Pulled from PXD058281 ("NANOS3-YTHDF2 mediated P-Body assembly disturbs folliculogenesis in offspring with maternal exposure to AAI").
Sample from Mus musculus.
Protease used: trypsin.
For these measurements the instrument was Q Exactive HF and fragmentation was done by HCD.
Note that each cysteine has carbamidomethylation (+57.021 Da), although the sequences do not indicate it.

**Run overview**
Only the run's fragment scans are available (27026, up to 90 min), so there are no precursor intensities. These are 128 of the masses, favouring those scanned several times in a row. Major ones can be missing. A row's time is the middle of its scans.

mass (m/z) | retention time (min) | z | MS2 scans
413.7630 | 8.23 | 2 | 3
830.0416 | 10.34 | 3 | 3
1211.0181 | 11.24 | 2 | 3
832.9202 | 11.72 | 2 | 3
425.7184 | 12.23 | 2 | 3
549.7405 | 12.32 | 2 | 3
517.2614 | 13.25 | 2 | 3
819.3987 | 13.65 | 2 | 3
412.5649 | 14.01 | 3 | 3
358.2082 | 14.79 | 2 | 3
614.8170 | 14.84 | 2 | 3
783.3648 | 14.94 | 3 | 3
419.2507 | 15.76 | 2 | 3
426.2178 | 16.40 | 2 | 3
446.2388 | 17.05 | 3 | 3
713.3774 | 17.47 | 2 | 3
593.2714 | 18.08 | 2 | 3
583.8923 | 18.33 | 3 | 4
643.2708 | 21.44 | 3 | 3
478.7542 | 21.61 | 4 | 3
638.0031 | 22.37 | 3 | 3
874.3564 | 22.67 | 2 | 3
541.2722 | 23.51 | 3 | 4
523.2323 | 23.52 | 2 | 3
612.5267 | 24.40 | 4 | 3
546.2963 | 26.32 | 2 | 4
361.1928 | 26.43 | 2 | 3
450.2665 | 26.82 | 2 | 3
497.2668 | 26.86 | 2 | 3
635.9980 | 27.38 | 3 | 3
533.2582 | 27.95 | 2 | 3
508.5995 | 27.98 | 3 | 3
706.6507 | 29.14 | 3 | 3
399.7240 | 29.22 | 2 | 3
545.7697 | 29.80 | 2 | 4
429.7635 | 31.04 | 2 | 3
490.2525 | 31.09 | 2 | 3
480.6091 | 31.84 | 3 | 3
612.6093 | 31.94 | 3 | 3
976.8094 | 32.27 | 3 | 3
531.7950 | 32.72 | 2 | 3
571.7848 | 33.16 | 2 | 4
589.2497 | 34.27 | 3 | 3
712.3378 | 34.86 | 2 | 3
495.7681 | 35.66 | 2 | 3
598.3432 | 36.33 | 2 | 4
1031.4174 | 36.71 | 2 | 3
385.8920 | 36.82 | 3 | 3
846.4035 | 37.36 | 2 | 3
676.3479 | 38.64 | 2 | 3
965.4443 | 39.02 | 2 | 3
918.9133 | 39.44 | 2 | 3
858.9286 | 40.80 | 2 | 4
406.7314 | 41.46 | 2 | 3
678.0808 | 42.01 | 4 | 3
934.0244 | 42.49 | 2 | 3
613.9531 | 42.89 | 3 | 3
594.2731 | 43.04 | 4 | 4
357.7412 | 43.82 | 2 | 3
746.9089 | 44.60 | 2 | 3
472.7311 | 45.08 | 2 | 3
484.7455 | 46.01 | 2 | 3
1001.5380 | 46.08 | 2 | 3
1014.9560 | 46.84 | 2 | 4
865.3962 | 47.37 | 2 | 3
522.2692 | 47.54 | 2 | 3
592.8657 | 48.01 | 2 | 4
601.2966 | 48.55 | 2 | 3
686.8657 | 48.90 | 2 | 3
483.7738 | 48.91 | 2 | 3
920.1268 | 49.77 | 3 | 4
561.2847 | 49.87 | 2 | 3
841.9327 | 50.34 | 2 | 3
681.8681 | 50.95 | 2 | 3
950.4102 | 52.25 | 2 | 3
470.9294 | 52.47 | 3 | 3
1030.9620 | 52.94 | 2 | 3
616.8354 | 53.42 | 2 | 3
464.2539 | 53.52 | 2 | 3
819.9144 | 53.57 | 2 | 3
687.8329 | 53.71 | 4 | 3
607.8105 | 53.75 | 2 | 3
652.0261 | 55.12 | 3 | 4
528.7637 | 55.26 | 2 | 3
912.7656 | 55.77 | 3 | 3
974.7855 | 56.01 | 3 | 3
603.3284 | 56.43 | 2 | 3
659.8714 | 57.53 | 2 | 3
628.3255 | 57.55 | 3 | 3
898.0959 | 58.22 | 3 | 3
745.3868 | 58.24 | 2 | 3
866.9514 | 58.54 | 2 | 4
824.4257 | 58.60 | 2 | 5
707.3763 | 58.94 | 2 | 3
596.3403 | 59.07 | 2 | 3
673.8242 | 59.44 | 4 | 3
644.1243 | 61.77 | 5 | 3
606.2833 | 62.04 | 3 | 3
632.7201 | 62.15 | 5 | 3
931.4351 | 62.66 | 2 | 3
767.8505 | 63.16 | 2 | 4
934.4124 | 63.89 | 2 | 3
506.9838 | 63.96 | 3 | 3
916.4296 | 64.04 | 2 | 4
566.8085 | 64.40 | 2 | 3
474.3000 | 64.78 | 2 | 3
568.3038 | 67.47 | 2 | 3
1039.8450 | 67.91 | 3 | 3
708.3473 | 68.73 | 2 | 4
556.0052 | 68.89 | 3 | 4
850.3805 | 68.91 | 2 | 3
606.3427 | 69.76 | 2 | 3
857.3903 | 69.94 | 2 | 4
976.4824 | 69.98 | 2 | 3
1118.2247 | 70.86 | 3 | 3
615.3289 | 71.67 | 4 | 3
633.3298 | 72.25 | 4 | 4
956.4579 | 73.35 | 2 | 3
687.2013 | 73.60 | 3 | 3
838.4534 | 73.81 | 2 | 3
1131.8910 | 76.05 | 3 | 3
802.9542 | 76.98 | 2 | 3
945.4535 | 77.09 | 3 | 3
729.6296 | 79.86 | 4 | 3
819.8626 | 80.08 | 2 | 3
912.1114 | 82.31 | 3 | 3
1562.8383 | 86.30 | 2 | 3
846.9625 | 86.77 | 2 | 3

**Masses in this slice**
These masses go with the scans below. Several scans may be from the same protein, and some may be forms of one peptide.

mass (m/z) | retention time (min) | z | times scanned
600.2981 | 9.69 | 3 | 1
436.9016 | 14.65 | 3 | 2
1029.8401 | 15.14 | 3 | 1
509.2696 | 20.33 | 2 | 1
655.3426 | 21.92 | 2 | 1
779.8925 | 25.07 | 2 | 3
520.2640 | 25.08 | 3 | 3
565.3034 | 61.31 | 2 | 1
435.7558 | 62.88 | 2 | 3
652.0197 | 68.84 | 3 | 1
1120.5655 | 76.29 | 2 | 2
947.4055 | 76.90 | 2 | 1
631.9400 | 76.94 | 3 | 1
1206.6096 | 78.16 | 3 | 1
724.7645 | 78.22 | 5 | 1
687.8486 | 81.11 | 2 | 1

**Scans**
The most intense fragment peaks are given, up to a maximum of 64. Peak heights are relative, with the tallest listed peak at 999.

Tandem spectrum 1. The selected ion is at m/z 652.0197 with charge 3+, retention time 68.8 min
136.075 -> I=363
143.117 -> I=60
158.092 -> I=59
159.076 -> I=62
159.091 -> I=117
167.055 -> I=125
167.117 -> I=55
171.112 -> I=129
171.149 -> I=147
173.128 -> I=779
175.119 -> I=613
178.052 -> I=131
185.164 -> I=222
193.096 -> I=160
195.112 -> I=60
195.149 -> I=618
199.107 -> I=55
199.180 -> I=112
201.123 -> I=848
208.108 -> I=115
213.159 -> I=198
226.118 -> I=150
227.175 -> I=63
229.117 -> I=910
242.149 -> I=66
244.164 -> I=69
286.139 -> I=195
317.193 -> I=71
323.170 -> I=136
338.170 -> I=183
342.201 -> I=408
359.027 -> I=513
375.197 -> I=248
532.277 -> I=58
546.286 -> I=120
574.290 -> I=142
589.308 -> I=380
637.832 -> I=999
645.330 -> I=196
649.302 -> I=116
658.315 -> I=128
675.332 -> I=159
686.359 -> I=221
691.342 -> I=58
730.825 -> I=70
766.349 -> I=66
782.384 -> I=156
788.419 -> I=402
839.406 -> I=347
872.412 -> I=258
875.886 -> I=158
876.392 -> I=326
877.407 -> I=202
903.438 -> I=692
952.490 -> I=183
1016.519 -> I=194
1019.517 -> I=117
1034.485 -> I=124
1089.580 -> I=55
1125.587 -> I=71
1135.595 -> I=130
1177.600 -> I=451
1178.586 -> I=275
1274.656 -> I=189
Peptide matches:
1. DLLLQPPPQLGHAGAEAAR (0.99)
From: Interferon regulatory factor 2-binding protein 2 (Irf2bp2, E9Q1P8)
Annotation: y13++ (637.832); b2 (229.117); a2 (201.123); y1 (175.119); y12 (1177.600); b3 (342.201); y12++ (589.308); y9 (839.406); y14++ (686.359); y7 (645.330); y13 (1274.656); y10 (952.490); y8 (782.384); internal QP (226.118); y6 (574.290); y7++ (323.170); internal LG (171.112); internal LL-CO (199.180); y3 (317.193); internal LQ (242.149); internal LL (227.175); internal PP (195.112); internal LG-CO (143.117); y1-NH3 (158.092); internal PP-CO (167.117)

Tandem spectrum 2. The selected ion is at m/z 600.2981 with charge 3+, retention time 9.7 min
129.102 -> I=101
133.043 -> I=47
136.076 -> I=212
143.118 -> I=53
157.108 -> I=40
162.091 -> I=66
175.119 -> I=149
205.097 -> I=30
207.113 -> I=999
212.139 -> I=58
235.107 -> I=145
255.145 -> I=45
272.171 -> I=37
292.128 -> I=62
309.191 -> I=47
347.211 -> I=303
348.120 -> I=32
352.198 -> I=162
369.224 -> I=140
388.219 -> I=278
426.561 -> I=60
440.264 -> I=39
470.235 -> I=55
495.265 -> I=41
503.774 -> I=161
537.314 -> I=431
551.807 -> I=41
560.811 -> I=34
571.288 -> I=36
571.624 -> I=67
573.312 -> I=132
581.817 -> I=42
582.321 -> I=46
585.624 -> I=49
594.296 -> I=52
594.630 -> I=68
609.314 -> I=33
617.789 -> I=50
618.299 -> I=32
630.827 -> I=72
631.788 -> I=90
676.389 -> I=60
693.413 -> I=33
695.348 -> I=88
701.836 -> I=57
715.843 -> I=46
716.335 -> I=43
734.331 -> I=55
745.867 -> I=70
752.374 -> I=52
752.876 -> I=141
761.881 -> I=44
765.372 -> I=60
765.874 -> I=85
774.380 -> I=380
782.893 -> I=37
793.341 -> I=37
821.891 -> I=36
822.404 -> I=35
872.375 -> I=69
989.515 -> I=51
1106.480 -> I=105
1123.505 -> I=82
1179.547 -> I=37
Peptide matches:
1. SFGTEDRPTDRPAPPR (0.99)
From: Protein LSM14 homolog B (Lsm14b, Q8CGC4)
Annotation: a2 (207.113); y5 (537.314); y14-NH3++ (774.380); y6++ (347.211); y3-NH3 (352.198); y9++ (503.774); y1 (175.119); b2 (235.107); y3 (369.224); y10-NH3++ (573.312); b10 (1106.480); b11++ (631.788); y12-NH3++ (695.348); y11-NH3++ (630.827); y13-NH3++ (745.867); prec-H2O+++ iso1 (594.630); y15+++ iso1 (571.624); b3 (292.128); y6-NH3 (676.389); internal DRPT (470.235); prec-H2O+++ (594.296); y9-NH3 (989.515); b13++ (715.843); y2-NH3 (255.145); y9-NH3++ (495.265); y1-H2O (157.108); y4 (440.264); b7 (793.341); y14++ (782.893); y2 (272.171); y15+++ (571.288); y6 (693.413); internal FG (205.097)

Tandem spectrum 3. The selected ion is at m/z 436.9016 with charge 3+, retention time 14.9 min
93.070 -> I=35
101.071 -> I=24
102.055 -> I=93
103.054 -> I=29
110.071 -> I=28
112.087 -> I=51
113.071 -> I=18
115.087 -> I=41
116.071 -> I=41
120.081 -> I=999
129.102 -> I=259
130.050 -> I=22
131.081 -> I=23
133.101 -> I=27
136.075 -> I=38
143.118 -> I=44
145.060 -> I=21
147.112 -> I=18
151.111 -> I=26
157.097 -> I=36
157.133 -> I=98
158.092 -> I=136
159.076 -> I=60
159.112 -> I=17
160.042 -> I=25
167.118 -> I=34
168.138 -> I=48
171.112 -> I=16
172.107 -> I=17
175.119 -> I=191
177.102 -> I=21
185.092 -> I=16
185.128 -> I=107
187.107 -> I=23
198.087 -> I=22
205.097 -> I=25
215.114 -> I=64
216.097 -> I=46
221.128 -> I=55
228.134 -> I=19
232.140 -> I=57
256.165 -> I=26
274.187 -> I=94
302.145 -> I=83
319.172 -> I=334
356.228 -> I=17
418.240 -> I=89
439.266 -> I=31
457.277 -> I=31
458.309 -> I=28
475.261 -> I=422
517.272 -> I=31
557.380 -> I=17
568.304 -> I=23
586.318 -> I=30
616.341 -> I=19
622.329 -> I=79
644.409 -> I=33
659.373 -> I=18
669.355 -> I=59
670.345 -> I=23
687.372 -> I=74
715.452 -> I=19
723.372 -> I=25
Peptide matches:
1. KLNTETFGVSGR (0.99)
From: Protein LSM14 homolog B (Lsm14b, Q8CGC4)
Annotation: imm. F (120.081); y5 (475.261); y3 (319.172); internal GV-CO (129.102); y1 (175.119); y1-NH3 (158.092); imm. E (102.055); y4 (418.240); y3-NH3 (302.145); y6 (622.329); b6 (687.372); y2-NH3 (215.114); b6-H2O (669.355); y2 (232.140); imm. R-NH3 (112.087); internal NT (216.097); internal GV (157.097); b4 (457.277); b4-H2O (439.266); b5 (586.318); y7 (723.372); internal FG (205.097); b5-H2O (568.304); b6-NH3 (670.345); internal VS (187.107); internal NT-H2O (198.087); internal SG (145.060); internal FG-CO (177.102); internal LN (228.134); a6 (659.373); internal VS-CO (159.112); b3 (356.228)

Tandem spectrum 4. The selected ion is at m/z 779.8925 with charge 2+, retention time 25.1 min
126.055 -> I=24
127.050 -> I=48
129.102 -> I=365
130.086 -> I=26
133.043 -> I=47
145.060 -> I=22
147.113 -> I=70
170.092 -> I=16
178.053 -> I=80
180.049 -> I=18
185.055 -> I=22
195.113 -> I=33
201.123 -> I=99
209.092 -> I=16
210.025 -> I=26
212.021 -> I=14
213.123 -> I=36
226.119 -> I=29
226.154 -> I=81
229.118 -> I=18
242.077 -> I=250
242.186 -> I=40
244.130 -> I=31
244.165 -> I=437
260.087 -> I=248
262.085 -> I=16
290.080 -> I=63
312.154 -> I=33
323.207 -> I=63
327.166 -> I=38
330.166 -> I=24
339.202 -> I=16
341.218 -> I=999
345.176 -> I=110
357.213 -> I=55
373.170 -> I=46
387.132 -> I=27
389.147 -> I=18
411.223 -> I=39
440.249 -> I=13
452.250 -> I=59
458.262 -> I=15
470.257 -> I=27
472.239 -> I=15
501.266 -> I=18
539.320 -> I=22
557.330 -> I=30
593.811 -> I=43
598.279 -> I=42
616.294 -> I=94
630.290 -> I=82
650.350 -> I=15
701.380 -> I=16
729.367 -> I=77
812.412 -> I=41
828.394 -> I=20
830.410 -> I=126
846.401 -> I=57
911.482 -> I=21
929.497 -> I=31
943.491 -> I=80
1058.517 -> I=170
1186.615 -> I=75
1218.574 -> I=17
Peptide matches:
1. GSDIKDITVCEPPK (0.65)
2. GSDIKDLTVCEPPK (0.30)
I/L variants: identical fragment masses.
From: Protein LSM14 homolog B (Lsm14b, Q8CGC4) (or a close relative)
Annotation (first sequence): y3 (341.218); y2 (244.165); y1-H2O (129.102); b3-H2O (242.077); b3 (260.087); y9 (1058.517); a4 (345.176); internal TV (201.123); b6 (616.294); y5 (630.290); y2-H2O (226.154); y8 (943.491); b7 (729.367); y10 (1186.615); y1 (147.113); y3-H2O (323.207); internal CE (290.080); y4-H2O (452.250); internal DIK (357.213); b2-H2O (127.050); imm. C(cam) (133.043); b4 (373.170); y10++ (593.811); b6-H2O (598.279); b8-H2O (812.412); internal IK (242.186); internal DIT-H2O (312.154); internal PP (195.113); internal KD (244.130); b9 (929.497); internal CEP (387.132); y4 (470.257); y1-NH3 (130.086); internal DIT (330.166); b2 (145.060); b9-H2O (911.482); b5 (501.266); internal VCE (389.147); internal DI (229.118); b11 (1218.574); internal CE-CO (262.085); a7 (701.380); y11++ (650.350); internal DIKD (472.239); internal KDIT (458.262)

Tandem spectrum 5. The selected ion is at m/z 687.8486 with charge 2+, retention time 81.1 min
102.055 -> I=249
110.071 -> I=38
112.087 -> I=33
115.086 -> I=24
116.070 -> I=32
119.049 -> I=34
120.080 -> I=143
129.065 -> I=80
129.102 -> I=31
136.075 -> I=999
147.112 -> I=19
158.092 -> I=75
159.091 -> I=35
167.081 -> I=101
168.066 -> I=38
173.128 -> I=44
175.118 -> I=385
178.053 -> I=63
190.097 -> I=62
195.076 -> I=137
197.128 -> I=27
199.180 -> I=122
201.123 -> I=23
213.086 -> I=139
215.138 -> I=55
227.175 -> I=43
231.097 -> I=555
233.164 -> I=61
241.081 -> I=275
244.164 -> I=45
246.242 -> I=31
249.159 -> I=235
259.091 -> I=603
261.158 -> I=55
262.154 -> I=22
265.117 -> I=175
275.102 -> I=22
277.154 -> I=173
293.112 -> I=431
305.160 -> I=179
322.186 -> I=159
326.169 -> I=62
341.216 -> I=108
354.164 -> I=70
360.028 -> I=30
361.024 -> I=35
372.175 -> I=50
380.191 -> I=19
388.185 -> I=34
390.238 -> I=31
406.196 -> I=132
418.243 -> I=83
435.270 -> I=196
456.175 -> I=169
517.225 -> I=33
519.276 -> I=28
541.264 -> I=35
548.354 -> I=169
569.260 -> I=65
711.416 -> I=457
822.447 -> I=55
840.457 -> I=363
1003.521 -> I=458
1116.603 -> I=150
Peptide matches:
1. EEIYEYIIFR (0.99)
From: Protein LSM14 homolog B (Lsm14b, Q8CGC4)
Annotation: imm. Y (136.075); b2 (259.091); a2 (231.097); y7 (1003.521); y5 (711.416); internal YE (293.112); y1 (175.118); y6 (840.457); b2-H2O (241.081); a1 (102.055); internal IY-CO (249.159); y3 (435.270); y2-NH3 (305.160); internal YE-CO (265.117); internal IY (277.154); internal YEY (456.175); y4 (548.354); y2 (322.186); y8 (1116.603); imm. F (120.080); internal EIY (406.196); internal II-CO (199.180); y3-NH3 (418.243); y1-NH3 (158.092); b3-H2O (354.164); internal IYEY (569.260); internal IF-CO (233.164); y6-H2O (822.447); internal IF (261.158); b3 (372.175); internal II (227.175); internal EIY-H2O (388.185); imm. R-NH3 (112.087); b4-H2O (517.225); internal YII (390.238); internal EYII (519.276); internal YE-H2O (275.102)

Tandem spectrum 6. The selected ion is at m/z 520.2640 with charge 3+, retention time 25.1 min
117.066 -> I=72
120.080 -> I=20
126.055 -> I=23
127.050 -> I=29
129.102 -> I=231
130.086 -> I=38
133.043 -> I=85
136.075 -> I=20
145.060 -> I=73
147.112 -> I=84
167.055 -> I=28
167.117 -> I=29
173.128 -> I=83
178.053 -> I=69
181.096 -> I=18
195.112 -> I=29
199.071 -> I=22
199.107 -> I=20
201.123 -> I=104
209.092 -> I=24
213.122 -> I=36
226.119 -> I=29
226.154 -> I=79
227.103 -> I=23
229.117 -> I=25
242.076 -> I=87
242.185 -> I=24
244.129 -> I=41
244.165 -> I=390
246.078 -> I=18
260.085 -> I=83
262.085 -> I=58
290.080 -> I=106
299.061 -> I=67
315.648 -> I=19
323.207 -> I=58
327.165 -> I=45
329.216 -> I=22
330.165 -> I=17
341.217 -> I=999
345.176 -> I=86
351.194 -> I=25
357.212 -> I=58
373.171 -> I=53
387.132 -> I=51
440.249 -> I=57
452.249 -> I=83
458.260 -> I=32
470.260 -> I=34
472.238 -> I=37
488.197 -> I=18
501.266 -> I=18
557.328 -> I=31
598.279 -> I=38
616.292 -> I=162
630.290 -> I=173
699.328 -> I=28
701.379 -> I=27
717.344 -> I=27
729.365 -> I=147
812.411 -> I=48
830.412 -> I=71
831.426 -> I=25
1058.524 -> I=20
Peptide matches:
1. GSDIKDITVCEPPK (0.65)
2. GSDIKDLTVCEPPK (0.30)
I/L variants: identical fragment masses.
From: Protein LSM14 homolog B (Lsm14b, Q8CGC4) (or a close relative)
Annotation (first sequence): y3 (341.217); y2 (244.165); y1-H2O (129.102); y5 (630.290); b6 (616.292); internal CE (290.080); internal TV (201.123); b3-H2O (242.076); a4 (345.176); imm. C(cam) (133.043); y1 (147.112); y4-H2O (452.249); b3 (260.085); internal TV-CO (173.128); y2-H2O (226.154); b2 (145.060); a2 (117.066); internal CE-CO (262.085); y3-H2O (323.207); internal DIK (357.212); b4 (373.171); internal CEP (387.132); b8-H2O (812.411); internal KD (244.129); y1-NH3 (130.086); b6-H2O (598.279); internal DIKD (472.238); y4 (470.260); internal KDIT (458.260); internal PP-CO (167.117); internal PP (195.112); b2-H2O (127.050); internal DI (229.117); internal IK (242.185); internal EP-H2O (209.092); internal EP (227.103); y9 (1058.524); internal EP-CO (199.107); y5++ (315.648); b5 (501.266); internal DIT (330.165)

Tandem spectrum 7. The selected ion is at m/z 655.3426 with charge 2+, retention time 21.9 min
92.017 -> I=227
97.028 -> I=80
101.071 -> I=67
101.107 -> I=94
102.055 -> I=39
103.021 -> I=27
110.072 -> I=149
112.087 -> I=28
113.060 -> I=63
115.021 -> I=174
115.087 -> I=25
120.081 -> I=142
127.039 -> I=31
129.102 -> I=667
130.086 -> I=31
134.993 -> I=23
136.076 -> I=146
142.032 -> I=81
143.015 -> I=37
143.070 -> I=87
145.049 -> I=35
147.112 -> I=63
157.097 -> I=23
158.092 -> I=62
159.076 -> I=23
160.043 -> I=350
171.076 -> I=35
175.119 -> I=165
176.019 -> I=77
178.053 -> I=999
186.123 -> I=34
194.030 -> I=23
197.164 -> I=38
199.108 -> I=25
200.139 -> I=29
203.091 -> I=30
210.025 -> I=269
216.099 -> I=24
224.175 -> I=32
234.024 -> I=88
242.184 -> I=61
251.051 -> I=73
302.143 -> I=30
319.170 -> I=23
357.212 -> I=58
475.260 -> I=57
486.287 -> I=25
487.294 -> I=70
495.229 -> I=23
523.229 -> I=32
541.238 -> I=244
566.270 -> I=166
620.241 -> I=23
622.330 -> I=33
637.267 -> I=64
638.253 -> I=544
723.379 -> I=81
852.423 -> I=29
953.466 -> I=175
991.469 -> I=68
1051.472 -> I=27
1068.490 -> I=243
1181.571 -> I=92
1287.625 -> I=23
Against scan 3, the neutral mass is about 0.99 Da heavier. The peaks in common include scan 3's y1, y3, y5, y6 and y7. Moved by the same mass: that scan's b3 to 357.212.
Peptide matches:
1. KLN[+0.9840]TETFGVSGR (0.99)
From: Protein LSM14 homolog B (Lsm14b, Q8CGC4)
Annotation: y10 (1068.490); y9 (953.466); y1 (175.119); imm. F (120.081); a1 (101.107); y11 (1181.571); y7 (723.379); y1-NH3 (158.092); b2 (242.184); b3 (357.212); y5 (475.260); imm. E (102.055); y6 (622.330); b2-H2O (224.175); y3-NH3 (302.143); y8 (852.423); imm. R-NH3 (112.087); y10-NH3 (1051.472); y3 (319.170)

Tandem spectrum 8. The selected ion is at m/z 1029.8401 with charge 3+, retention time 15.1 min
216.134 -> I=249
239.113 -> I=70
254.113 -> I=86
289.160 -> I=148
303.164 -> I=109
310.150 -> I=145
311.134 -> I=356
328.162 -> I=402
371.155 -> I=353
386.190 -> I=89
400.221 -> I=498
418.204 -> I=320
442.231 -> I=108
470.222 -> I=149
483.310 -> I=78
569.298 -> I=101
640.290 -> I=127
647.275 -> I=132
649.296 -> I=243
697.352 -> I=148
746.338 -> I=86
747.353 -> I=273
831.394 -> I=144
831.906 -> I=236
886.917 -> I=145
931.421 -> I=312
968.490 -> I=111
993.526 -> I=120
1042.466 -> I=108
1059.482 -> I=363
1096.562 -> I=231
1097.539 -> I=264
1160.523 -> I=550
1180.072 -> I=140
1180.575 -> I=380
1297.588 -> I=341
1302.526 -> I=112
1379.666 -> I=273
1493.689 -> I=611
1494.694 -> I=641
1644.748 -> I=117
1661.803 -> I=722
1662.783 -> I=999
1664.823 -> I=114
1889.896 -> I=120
Peptide matches:
1. QAQPSSKPASDVVQ[+0.9840]PAPVHTQGQVNDENR selected as M+2 (0.90)
From: Protein LSM14 homolog B (Lsm14b, Q8CGC4)
Annotation: y15 (1661.803); y13 iso1 (1494.694); y13 (1493.689); y10 (1160.523); internal PSSK (400.221); b3 (328.162); y22++ iso1 (1180.575); y9 (1059.482); b3-NH3 (311.134); internal PASD (371.155); y11 (1297.588); y3 (418.204); y8 (931.421); y13++ (747.353); y26++ (1379.666); b11 (1097.539); internal SK (216.134); y11++ (649.296); internal PASDV (470.222); y2 (289.160); b3-H2O (310.150); y16-H2O++ (886.917); y15++ (831.394); y22++ (1180.072); y5 (647.275); y11-H2O++ (640.290); y17 (1889.896); y15-NH3 (1644.748); internal SSK (303.164); y9-NH3 (1042.466); y6 (746.338); internal HT (239.113)

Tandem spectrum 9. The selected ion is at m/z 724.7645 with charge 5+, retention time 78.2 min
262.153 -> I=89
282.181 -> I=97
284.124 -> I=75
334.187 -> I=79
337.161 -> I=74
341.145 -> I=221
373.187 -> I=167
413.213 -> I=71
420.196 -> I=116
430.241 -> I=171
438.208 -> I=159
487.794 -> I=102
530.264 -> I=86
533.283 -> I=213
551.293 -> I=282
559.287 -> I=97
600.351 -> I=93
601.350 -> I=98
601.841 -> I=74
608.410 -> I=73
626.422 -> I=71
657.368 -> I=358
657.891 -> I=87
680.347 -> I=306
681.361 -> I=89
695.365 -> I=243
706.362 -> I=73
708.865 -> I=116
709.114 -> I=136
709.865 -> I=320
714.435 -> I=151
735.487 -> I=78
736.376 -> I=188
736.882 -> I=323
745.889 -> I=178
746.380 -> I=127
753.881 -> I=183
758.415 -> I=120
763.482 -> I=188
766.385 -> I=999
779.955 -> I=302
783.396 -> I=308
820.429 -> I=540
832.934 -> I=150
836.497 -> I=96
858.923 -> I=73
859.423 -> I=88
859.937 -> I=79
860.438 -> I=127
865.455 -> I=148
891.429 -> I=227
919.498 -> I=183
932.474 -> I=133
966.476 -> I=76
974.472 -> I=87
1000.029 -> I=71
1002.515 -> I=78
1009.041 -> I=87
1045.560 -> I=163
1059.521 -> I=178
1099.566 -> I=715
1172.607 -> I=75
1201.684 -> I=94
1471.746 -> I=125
Peptide matches:
1. AQHTLPQDPAIVQ[+0.9840]SSLGSASASPFQPHVPYSPFR selected as M+1 (0.65)
2. AQHTLPQDPAIVQSSLGSASASPFQPHVPYSPFR selected as M+2 (0.25)
The 1 Da shift has two readings: isotope or deamidation.
From: Protein LSM14 homolog B (Lsm14b, Q8CGC4)
Annotation (first sequence): y6 (766.385); y9 (1099.566); y12++ iso1 (736.882); b5 (551.293); b8 (891.429); internal PQD (341.145); b5-H2O (533.283); y12++ (736.376); b10 (1059.521); internal PFQ (373.187); b4 (438.208); y7 (865.455); y12 (1471.746); b4-H2O (420.196); internal PAI (282.181); y15++ iso1 (859.423); b10++ (530.264); internal PHV (334.187); y8 (1002.515); y18++ (966.476); internal DPA (284.124); b11 (1172.607); b3 (337.161); y15++ (858.923); internal PFQPHV (706.362)

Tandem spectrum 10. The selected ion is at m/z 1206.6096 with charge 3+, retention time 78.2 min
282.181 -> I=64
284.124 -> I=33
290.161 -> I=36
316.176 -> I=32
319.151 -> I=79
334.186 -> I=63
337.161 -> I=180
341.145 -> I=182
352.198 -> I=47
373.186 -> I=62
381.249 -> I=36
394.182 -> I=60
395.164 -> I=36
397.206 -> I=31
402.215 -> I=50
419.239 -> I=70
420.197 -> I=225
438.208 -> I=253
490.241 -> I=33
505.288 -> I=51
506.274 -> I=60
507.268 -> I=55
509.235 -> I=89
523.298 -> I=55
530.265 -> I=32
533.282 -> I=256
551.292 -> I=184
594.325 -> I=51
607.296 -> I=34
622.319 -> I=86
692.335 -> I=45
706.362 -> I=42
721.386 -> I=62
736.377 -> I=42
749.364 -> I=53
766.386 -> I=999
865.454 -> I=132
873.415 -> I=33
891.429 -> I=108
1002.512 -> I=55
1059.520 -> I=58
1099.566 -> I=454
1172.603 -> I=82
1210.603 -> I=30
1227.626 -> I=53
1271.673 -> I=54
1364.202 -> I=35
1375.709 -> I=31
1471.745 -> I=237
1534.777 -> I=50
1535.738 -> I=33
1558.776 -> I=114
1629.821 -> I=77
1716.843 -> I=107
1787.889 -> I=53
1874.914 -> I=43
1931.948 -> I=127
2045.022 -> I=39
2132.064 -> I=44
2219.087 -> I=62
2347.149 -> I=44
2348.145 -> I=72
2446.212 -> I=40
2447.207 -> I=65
Peptide matches:
1. AQHTLPQDPAIVQSSLGSASASPFQPHVPYSPFR (0.99)
From: Protein LSM14 homolog B (Lsm14b, Q8CGC4)
Annotation: y6 (766.386); y9 (1099.566); b5-H2O (533.282); b4 (438.208); y12 (1471.745); b4-H2O (420.197); b5 (551.292); internal PQD (341.145); b3 (337.161); y7 (865.454); y18 (1931.948); y13 (1558.776); b8 (891.429); y15 (1716.843); internal PQDPA (509.235); internal PQDPAI (622.319); b11 (1172.603); b3-H2O (319.151); y14 (1629.821); y22 iso1 (2348.145); y3 (419.239); y23 iso1 (2447.207); internal PAI (282.181); internal PHV (334.186); y21 (2219.087); internal PFQ (373.186); y4 (506.274); b10 (1059.520); y8 (1002.512); a5 (523.298); b12 (1271.673); y16 (1787.889); y6-NH3 (749.364); y10 (1227.626); y3-NH3 (402.215); internal HTL (352.198); y20 (2132.064); y22 (2347.149); y17 (1874.914); y12++ (736.377); internal PFQPHV (706.362); y23 (2446.212); y19 (2045.022); internal PAIV (381.249); y26++ (1364.202); internal PFQPH (607.296); internal DPA (284.124); b8-H2O (873.415); b10++ (530.265); internal DPAI (397.206); y10-NH3 (1210.603)

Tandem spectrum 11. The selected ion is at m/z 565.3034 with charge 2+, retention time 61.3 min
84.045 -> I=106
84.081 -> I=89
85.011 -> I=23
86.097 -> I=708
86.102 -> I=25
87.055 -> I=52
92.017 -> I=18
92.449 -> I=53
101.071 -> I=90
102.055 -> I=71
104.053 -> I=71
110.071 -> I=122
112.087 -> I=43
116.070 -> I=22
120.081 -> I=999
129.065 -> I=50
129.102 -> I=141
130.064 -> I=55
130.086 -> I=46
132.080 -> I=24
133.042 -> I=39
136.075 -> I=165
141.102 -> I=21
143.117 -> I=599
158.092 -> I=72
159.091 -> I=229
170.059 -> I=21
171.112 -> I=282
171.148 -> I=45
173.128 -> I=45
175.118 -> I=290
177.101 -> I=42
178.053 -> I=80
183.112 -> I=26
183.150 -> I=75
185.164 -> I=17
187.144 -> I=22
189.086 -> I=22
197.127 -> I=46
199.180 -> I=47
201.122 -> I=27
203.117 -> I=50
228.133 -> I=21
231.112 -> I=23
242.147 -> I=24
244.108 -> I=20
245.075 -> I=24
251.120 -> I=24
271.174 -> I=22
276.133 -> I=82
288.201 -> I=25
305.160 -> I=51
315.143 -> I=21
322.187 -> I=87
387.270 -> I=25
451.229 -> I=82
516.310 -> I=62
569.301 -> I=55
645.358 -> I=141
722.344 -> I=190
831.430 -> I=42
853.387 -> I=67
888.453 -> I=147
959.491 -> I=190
Peptide matches:
1. AVAGWEEVLR (0.99)
From: ATP-dependent RNA helicase DHX30 (Dhx30, Q99PU8)
Annotation: imm. L/I (86.097); a2 (143.117); y1 (175.118); b2 (171.112); imm. W (159.091); y8 (959.491); y7 (888.453); y5 (645.358); imm. E-H2O (84.045); internal AG-CO (101.071); y1-NH3 (158.092); imm. E (102.055); y4 (516.310); internal AG (129.065); imm. R-NH3 (112.087); y6 (831.430); y3 (387.270); y2 (288.201); b3 (242.147); y2-NH3 (271.174); internal VAG (228.133); internal AGW (315.143); internal GW (244.108)

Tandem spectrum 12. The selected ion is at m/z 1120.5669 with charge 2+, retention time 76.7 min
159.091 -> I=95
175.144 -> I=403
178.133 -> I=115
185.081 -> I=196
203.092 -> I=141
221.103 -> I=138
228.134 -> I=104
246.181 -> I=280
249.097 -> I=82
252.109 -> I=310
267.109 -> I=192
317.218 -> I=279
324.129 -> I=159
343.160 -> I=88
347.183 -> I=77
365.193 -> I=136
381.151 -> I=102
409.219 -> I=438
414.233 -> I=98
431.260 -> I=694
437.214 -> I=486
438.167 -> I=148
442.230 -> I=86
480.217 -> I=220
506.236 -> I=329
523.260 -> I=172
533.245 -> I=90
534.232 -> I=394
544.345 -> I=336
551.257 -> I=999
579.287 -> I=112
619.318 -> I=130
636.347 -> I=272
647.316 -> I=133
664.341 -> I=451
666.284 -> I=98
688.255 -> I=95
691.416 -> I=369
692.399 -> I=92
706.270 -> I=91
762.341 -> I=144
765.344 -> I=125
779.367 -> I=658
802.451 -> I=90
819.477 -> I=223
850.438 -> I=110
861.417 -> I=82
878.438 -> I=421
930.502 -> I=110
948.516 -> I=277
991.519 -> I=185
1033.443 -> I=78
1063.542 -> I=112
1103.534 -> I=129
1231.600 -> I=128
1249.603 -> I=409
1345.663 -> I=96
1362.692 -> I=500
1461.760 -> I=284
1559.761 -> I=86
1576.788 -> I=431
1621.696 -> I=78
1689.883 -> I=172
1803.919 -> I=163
Peptide matches:
1. LGEHNIDALEGGEQFIDAAKI (0.60)
2. anything else (0.40)
From: trypsin (Prss3b, Q9CPN9), if the peptide is right
Annotation: b5 (551.257); b7 (779.367); b4 (437.214); b6 (664.341); a4 (409.219); y15 (1576.788); b5-NH3 (534.232); y14 (1461.760); a6 (636.347); internal HNID (480.217); a5 (523.260); y16 (1689.883); y17 (1803.919); internal GEH (324.129); b7-NH3 (762.341); internal HNI (365.193); b6-NH3 (647.316); internal EHN (381.151); b5-H2O (533.245); internal NID (343.160); y15-NH3 (1559.761)

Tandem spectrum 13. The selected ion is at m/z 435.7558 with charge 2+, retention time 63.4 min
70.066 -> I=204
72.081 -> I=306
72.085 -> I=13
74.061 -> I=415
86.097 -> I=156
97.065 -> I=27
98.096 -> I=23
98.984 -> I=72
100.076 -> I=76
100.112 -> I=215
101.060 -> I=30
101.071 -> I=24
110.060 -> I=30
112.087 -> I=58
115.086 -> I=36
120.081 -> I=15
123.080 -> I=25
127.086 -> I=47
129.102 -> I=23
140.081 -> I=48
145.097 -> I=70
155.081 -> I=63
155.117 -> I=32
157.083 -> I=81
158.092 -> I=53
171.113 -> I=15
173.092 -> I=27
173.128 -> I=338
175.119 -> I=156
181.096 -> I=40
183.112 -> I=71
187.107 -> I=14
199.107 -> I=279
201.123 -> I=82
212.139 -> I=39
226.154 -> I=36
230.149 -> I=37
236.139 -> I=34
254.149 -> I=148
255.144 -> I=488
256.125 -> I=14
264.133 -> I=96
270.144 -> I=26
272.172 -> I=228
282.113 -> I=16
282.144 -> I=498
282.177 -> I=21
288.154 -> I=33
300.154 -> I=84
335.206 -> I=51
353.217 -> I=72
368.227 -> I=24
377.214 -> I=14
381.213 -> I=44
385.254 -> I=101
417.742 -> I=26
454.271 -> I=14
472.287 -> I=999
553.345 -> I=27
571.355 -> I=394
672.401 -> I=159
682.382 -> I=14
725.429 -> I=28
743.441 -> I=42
Peptide matches: not identified

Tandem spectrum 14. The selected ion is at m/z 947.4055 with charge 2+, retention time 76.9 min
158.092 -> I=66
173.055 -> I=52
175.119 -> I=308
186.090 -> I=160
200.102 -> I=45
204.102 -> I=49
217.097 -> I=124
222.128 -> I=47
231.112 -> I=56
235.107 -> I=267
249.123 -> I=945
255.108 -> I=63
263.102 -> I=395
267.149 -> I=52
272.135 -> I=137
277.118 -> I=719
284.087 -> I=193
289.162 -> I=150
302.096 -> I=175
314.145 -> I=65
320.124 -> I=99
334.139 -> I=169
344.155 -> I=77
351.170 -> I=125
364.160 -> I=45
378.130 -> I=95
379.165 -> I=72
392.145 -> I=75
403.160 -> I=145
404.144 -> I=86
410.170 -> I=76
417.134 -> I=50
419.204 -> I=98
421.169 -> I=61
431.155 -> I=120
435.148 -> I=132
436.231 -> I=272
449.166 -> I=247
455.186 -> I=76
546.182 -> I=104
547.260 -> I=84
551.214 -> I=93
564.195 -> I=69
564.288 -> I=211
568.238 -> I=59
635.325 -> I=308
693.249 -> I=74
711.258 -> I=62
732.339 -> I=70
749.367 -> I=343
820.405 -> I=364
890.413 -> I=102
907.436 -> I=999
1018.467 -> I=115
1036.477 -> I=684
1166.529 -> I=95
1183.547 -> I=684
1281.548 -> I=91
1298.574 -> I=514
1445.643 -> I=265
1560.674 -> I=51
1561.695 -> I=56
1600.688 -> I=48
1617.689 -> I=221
Peptide matches:
1. FEGDFDFESANAQFNR (0.99)
From: Protein LSM14 homolog B (Lsm14b, Q8CGC4)
Annotation: y8 (907.436); a2 (249.123); b2 (277.118); y10 (1183.547); y9 (1036.477); y11 (1298.574); internal DF (263.102); y7 (820.405); y6 (749.367); y1 (175.119); y5 (635.325); y3 (436.231); internal DF-CO (235.107); y12 (1445.643); b4 (449.166); y14 (1617.689); y4 (564.288); internal EGD-H2O (284.087); internal EGD (302.096); b3 (334.139); y2 (289.162); y2-NH3 (272.135); internal GDFD (435.148); b4-H2O (431.155); y9-H2O (1018.467); y8-NH3 (890.413); internal GDF (320.124); y3-NH3 (419.204); internal DFD (378.130); y10-NH3 (1166.529); y11-NH3 (1281.548); y4-NH3 (547.260); internal SANA (344.155); internal FDF (410.170); internal DFE (392.145); b6-H2O (693.249); y6-NH3 (732.339); y1-NH3 (158.092); internal NAQ (314.145); b6 (711.258); a4 (421.169); internal GD (173.055); y13 (1560.674); internal AQ (200.102)

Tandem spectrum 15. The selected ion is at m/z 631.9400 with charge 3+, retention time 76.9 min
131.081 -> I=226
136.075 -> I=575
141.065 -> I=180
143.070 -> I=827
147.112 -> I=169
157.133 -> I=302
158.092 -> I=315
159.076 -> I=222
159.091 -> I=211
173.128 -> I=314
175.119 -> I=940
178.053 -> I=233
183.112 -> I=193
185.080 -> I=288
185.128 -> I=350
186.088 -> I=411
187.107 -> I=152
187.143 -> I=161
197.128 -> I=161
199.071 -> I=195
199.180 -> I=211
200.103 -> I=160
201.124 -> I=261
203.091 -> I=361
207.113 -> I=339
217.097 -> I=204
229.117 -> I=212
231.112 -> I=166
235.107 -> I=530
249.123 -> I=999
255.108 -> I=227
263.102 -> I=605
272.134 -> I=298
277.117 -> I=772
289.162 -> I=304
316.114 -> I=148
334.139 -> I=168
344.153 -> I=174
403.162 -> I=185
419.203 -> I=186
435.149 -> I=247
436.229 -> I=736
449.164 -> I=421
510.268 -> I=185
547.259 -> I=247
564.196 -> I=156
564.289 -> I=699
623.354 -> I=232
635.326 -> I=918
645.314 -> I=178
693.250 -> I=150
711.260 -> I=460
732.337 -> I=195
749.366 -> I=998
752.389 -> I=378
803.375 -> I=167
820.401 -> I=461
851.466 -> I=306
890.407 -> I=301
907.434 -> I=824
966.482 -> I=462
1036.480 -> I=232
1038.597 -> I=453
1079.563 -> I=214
The same neutral mass as scan 14, in a different charge state and at about the same time. Recurring here: that scan's y2, y3, y4, y5, y6, y7, y8 and y9.
Peptide matches:
1. FEGDFDFESANAQFNR (0.99)
From: Protein LSM14 homolog B (Lsm14b, Q8CGC4)
Annotation: a2 (249.123); y6 (749.366); y1 (175.119); y5 (635.326); y8 (907.434); b2 (277.117); y3 (436.229); y4 (564.289); internal DF (263.102); internal DF-CO (235.107); y7 (820.401); b6 (711.260); b4 (449.164); internal AN (186.088); y1-NH3 (158.092); y2 (289.162); y8-NH3 (890.407); y2-NH3 (272.134); internal GDFD (435.149); y4-NH3 (547.259); y9 (1036.480); internal SA-CO (131.081); internal SA (159.076); y6-NH3 (732.337); y3-NH3 (419.203); internal SA-H2O (141.065); internal SANA (344.153); b3 (334.139); y7-NH3 (803.375); internal AQ (200.103); b6-H2O (693.250)

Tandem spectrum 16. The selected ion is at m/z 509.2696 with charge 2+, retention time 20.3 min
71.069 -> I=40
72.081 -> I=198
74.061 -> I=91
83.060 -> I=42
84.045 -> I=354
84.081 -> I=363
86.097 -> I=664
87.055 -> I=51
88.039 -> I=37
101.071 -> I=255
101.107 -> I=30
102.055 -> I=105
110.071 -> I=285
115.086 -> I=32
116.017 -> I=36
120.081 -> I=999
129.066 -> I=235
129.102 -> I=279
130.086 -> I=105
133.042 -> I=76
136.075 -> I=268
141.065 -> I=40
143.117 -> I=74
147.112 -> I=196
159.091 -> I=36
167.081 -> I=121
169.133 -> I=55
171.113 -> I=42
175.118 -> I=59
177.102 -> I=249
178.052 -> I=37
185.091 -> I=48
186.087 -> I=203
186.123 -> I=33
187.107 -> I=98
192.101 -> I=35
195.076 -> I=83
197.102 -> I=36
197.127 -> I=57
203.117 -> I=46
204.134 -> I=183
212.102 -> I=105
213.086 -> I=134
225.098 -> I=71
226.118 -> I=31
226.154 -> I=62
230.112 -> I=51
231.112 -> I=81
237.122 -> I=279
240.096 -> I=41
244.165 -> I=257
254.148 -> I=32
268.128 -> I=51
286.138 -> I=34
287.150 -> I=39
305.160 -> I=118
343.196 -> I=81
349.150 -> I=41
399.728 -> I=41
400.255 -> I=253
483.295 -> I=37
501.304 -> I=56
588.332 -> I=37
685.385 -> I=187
Peptide matches:
1. GAGFPSTPVGK (0.99)
From: Protein LSM14 homolog B (Lsm14b, Q8CGC4)
Annotation: imm. F (120.081); imm. K-NH3 (84.081); y1-H2O (129.102); a2 (101.071); y4 (400.255); b2 (129.066); b3 (186.087); imm. V (72.081); y1 (147.112); y7 (685.385); y2 (204.134); y1-NH3 (130.086); y2-NH3 (187.107); imm. T (74.061); y7++ (343.196); y5 (501.304); internal PST-H2O (268.128); y5-H2O (483.295); y6 (588.332); internal PST (286.138); y2-H2O (186.123); internal PVG (254.148); imm. K (101.107)

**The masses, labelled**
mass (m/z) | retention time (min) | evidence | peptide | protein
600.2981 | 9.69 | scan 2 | SFGTEDRPTDRPAPPR | Lsm14b
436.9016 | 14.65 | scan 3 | KLNTETFGVSGR | Lsm14b
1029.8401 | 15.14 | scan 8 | QAQPSSKPASDVVQ[+0.9840]PAPVHTQGQVNDENR selected as M+2 | Lsm14b
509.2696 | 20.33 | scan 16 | GAGFPSTPVGK | Lsm14b
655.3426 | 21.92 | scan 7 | KLN[+0.9840]TETFGVSGR | Lsm14b
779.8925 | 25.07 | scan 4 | GSDIKDITVCEPPK (I or L uncertain) | Lsm14b (or a close relative)
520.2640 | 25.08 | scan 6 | GSDIKDITVCEPPK (I or L uncertain) | Lsm14b (or a close relative)
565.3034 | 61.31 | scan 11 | AVAGWEEVLR | Dhx30
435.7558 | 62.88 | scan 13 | unknown | -
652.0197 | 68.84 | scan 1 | DLLLQPPPQLGHAGAEAAR | Irf2bp2
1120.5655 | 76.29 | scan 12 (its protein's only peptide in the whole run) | LGEHNIDALEGGEQFIDAAKI (uncertain) | Prss3b, if the peptide is right (rests on one peptide)
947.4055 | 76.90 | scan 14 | FEGDFDFESANAQFNR | Lsm14b
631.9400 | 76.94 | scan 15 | FEGDFDFESANAQFNR | Lsm14b
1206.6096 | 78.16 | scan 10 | AQHTLPQDPAIVQSSLGSASASPFQPHVPYSPFR | Lsm14b
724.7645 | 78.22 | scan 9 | AQHTLPQDPAIVQ[+0.9840]SSLGSASASPFQPHVPYSPFR selected as M+1 (uncertain) | Lsm14b
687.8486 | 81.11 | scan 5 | EEIYEYIIFR | Lsm14b

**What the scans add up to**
- Scans 2, 3, 4, 5, 6, 7, 8, 9, 10, 14, 15 and 16: 8 peptides of Protein LSM14 homolog B (Lsm14b, Q8CGC4). These scans cover residues 45-118, 143-153, 189-217, 249-264 and 340-351 of its 385 residues. 1 of the peptides could also come from a close relative.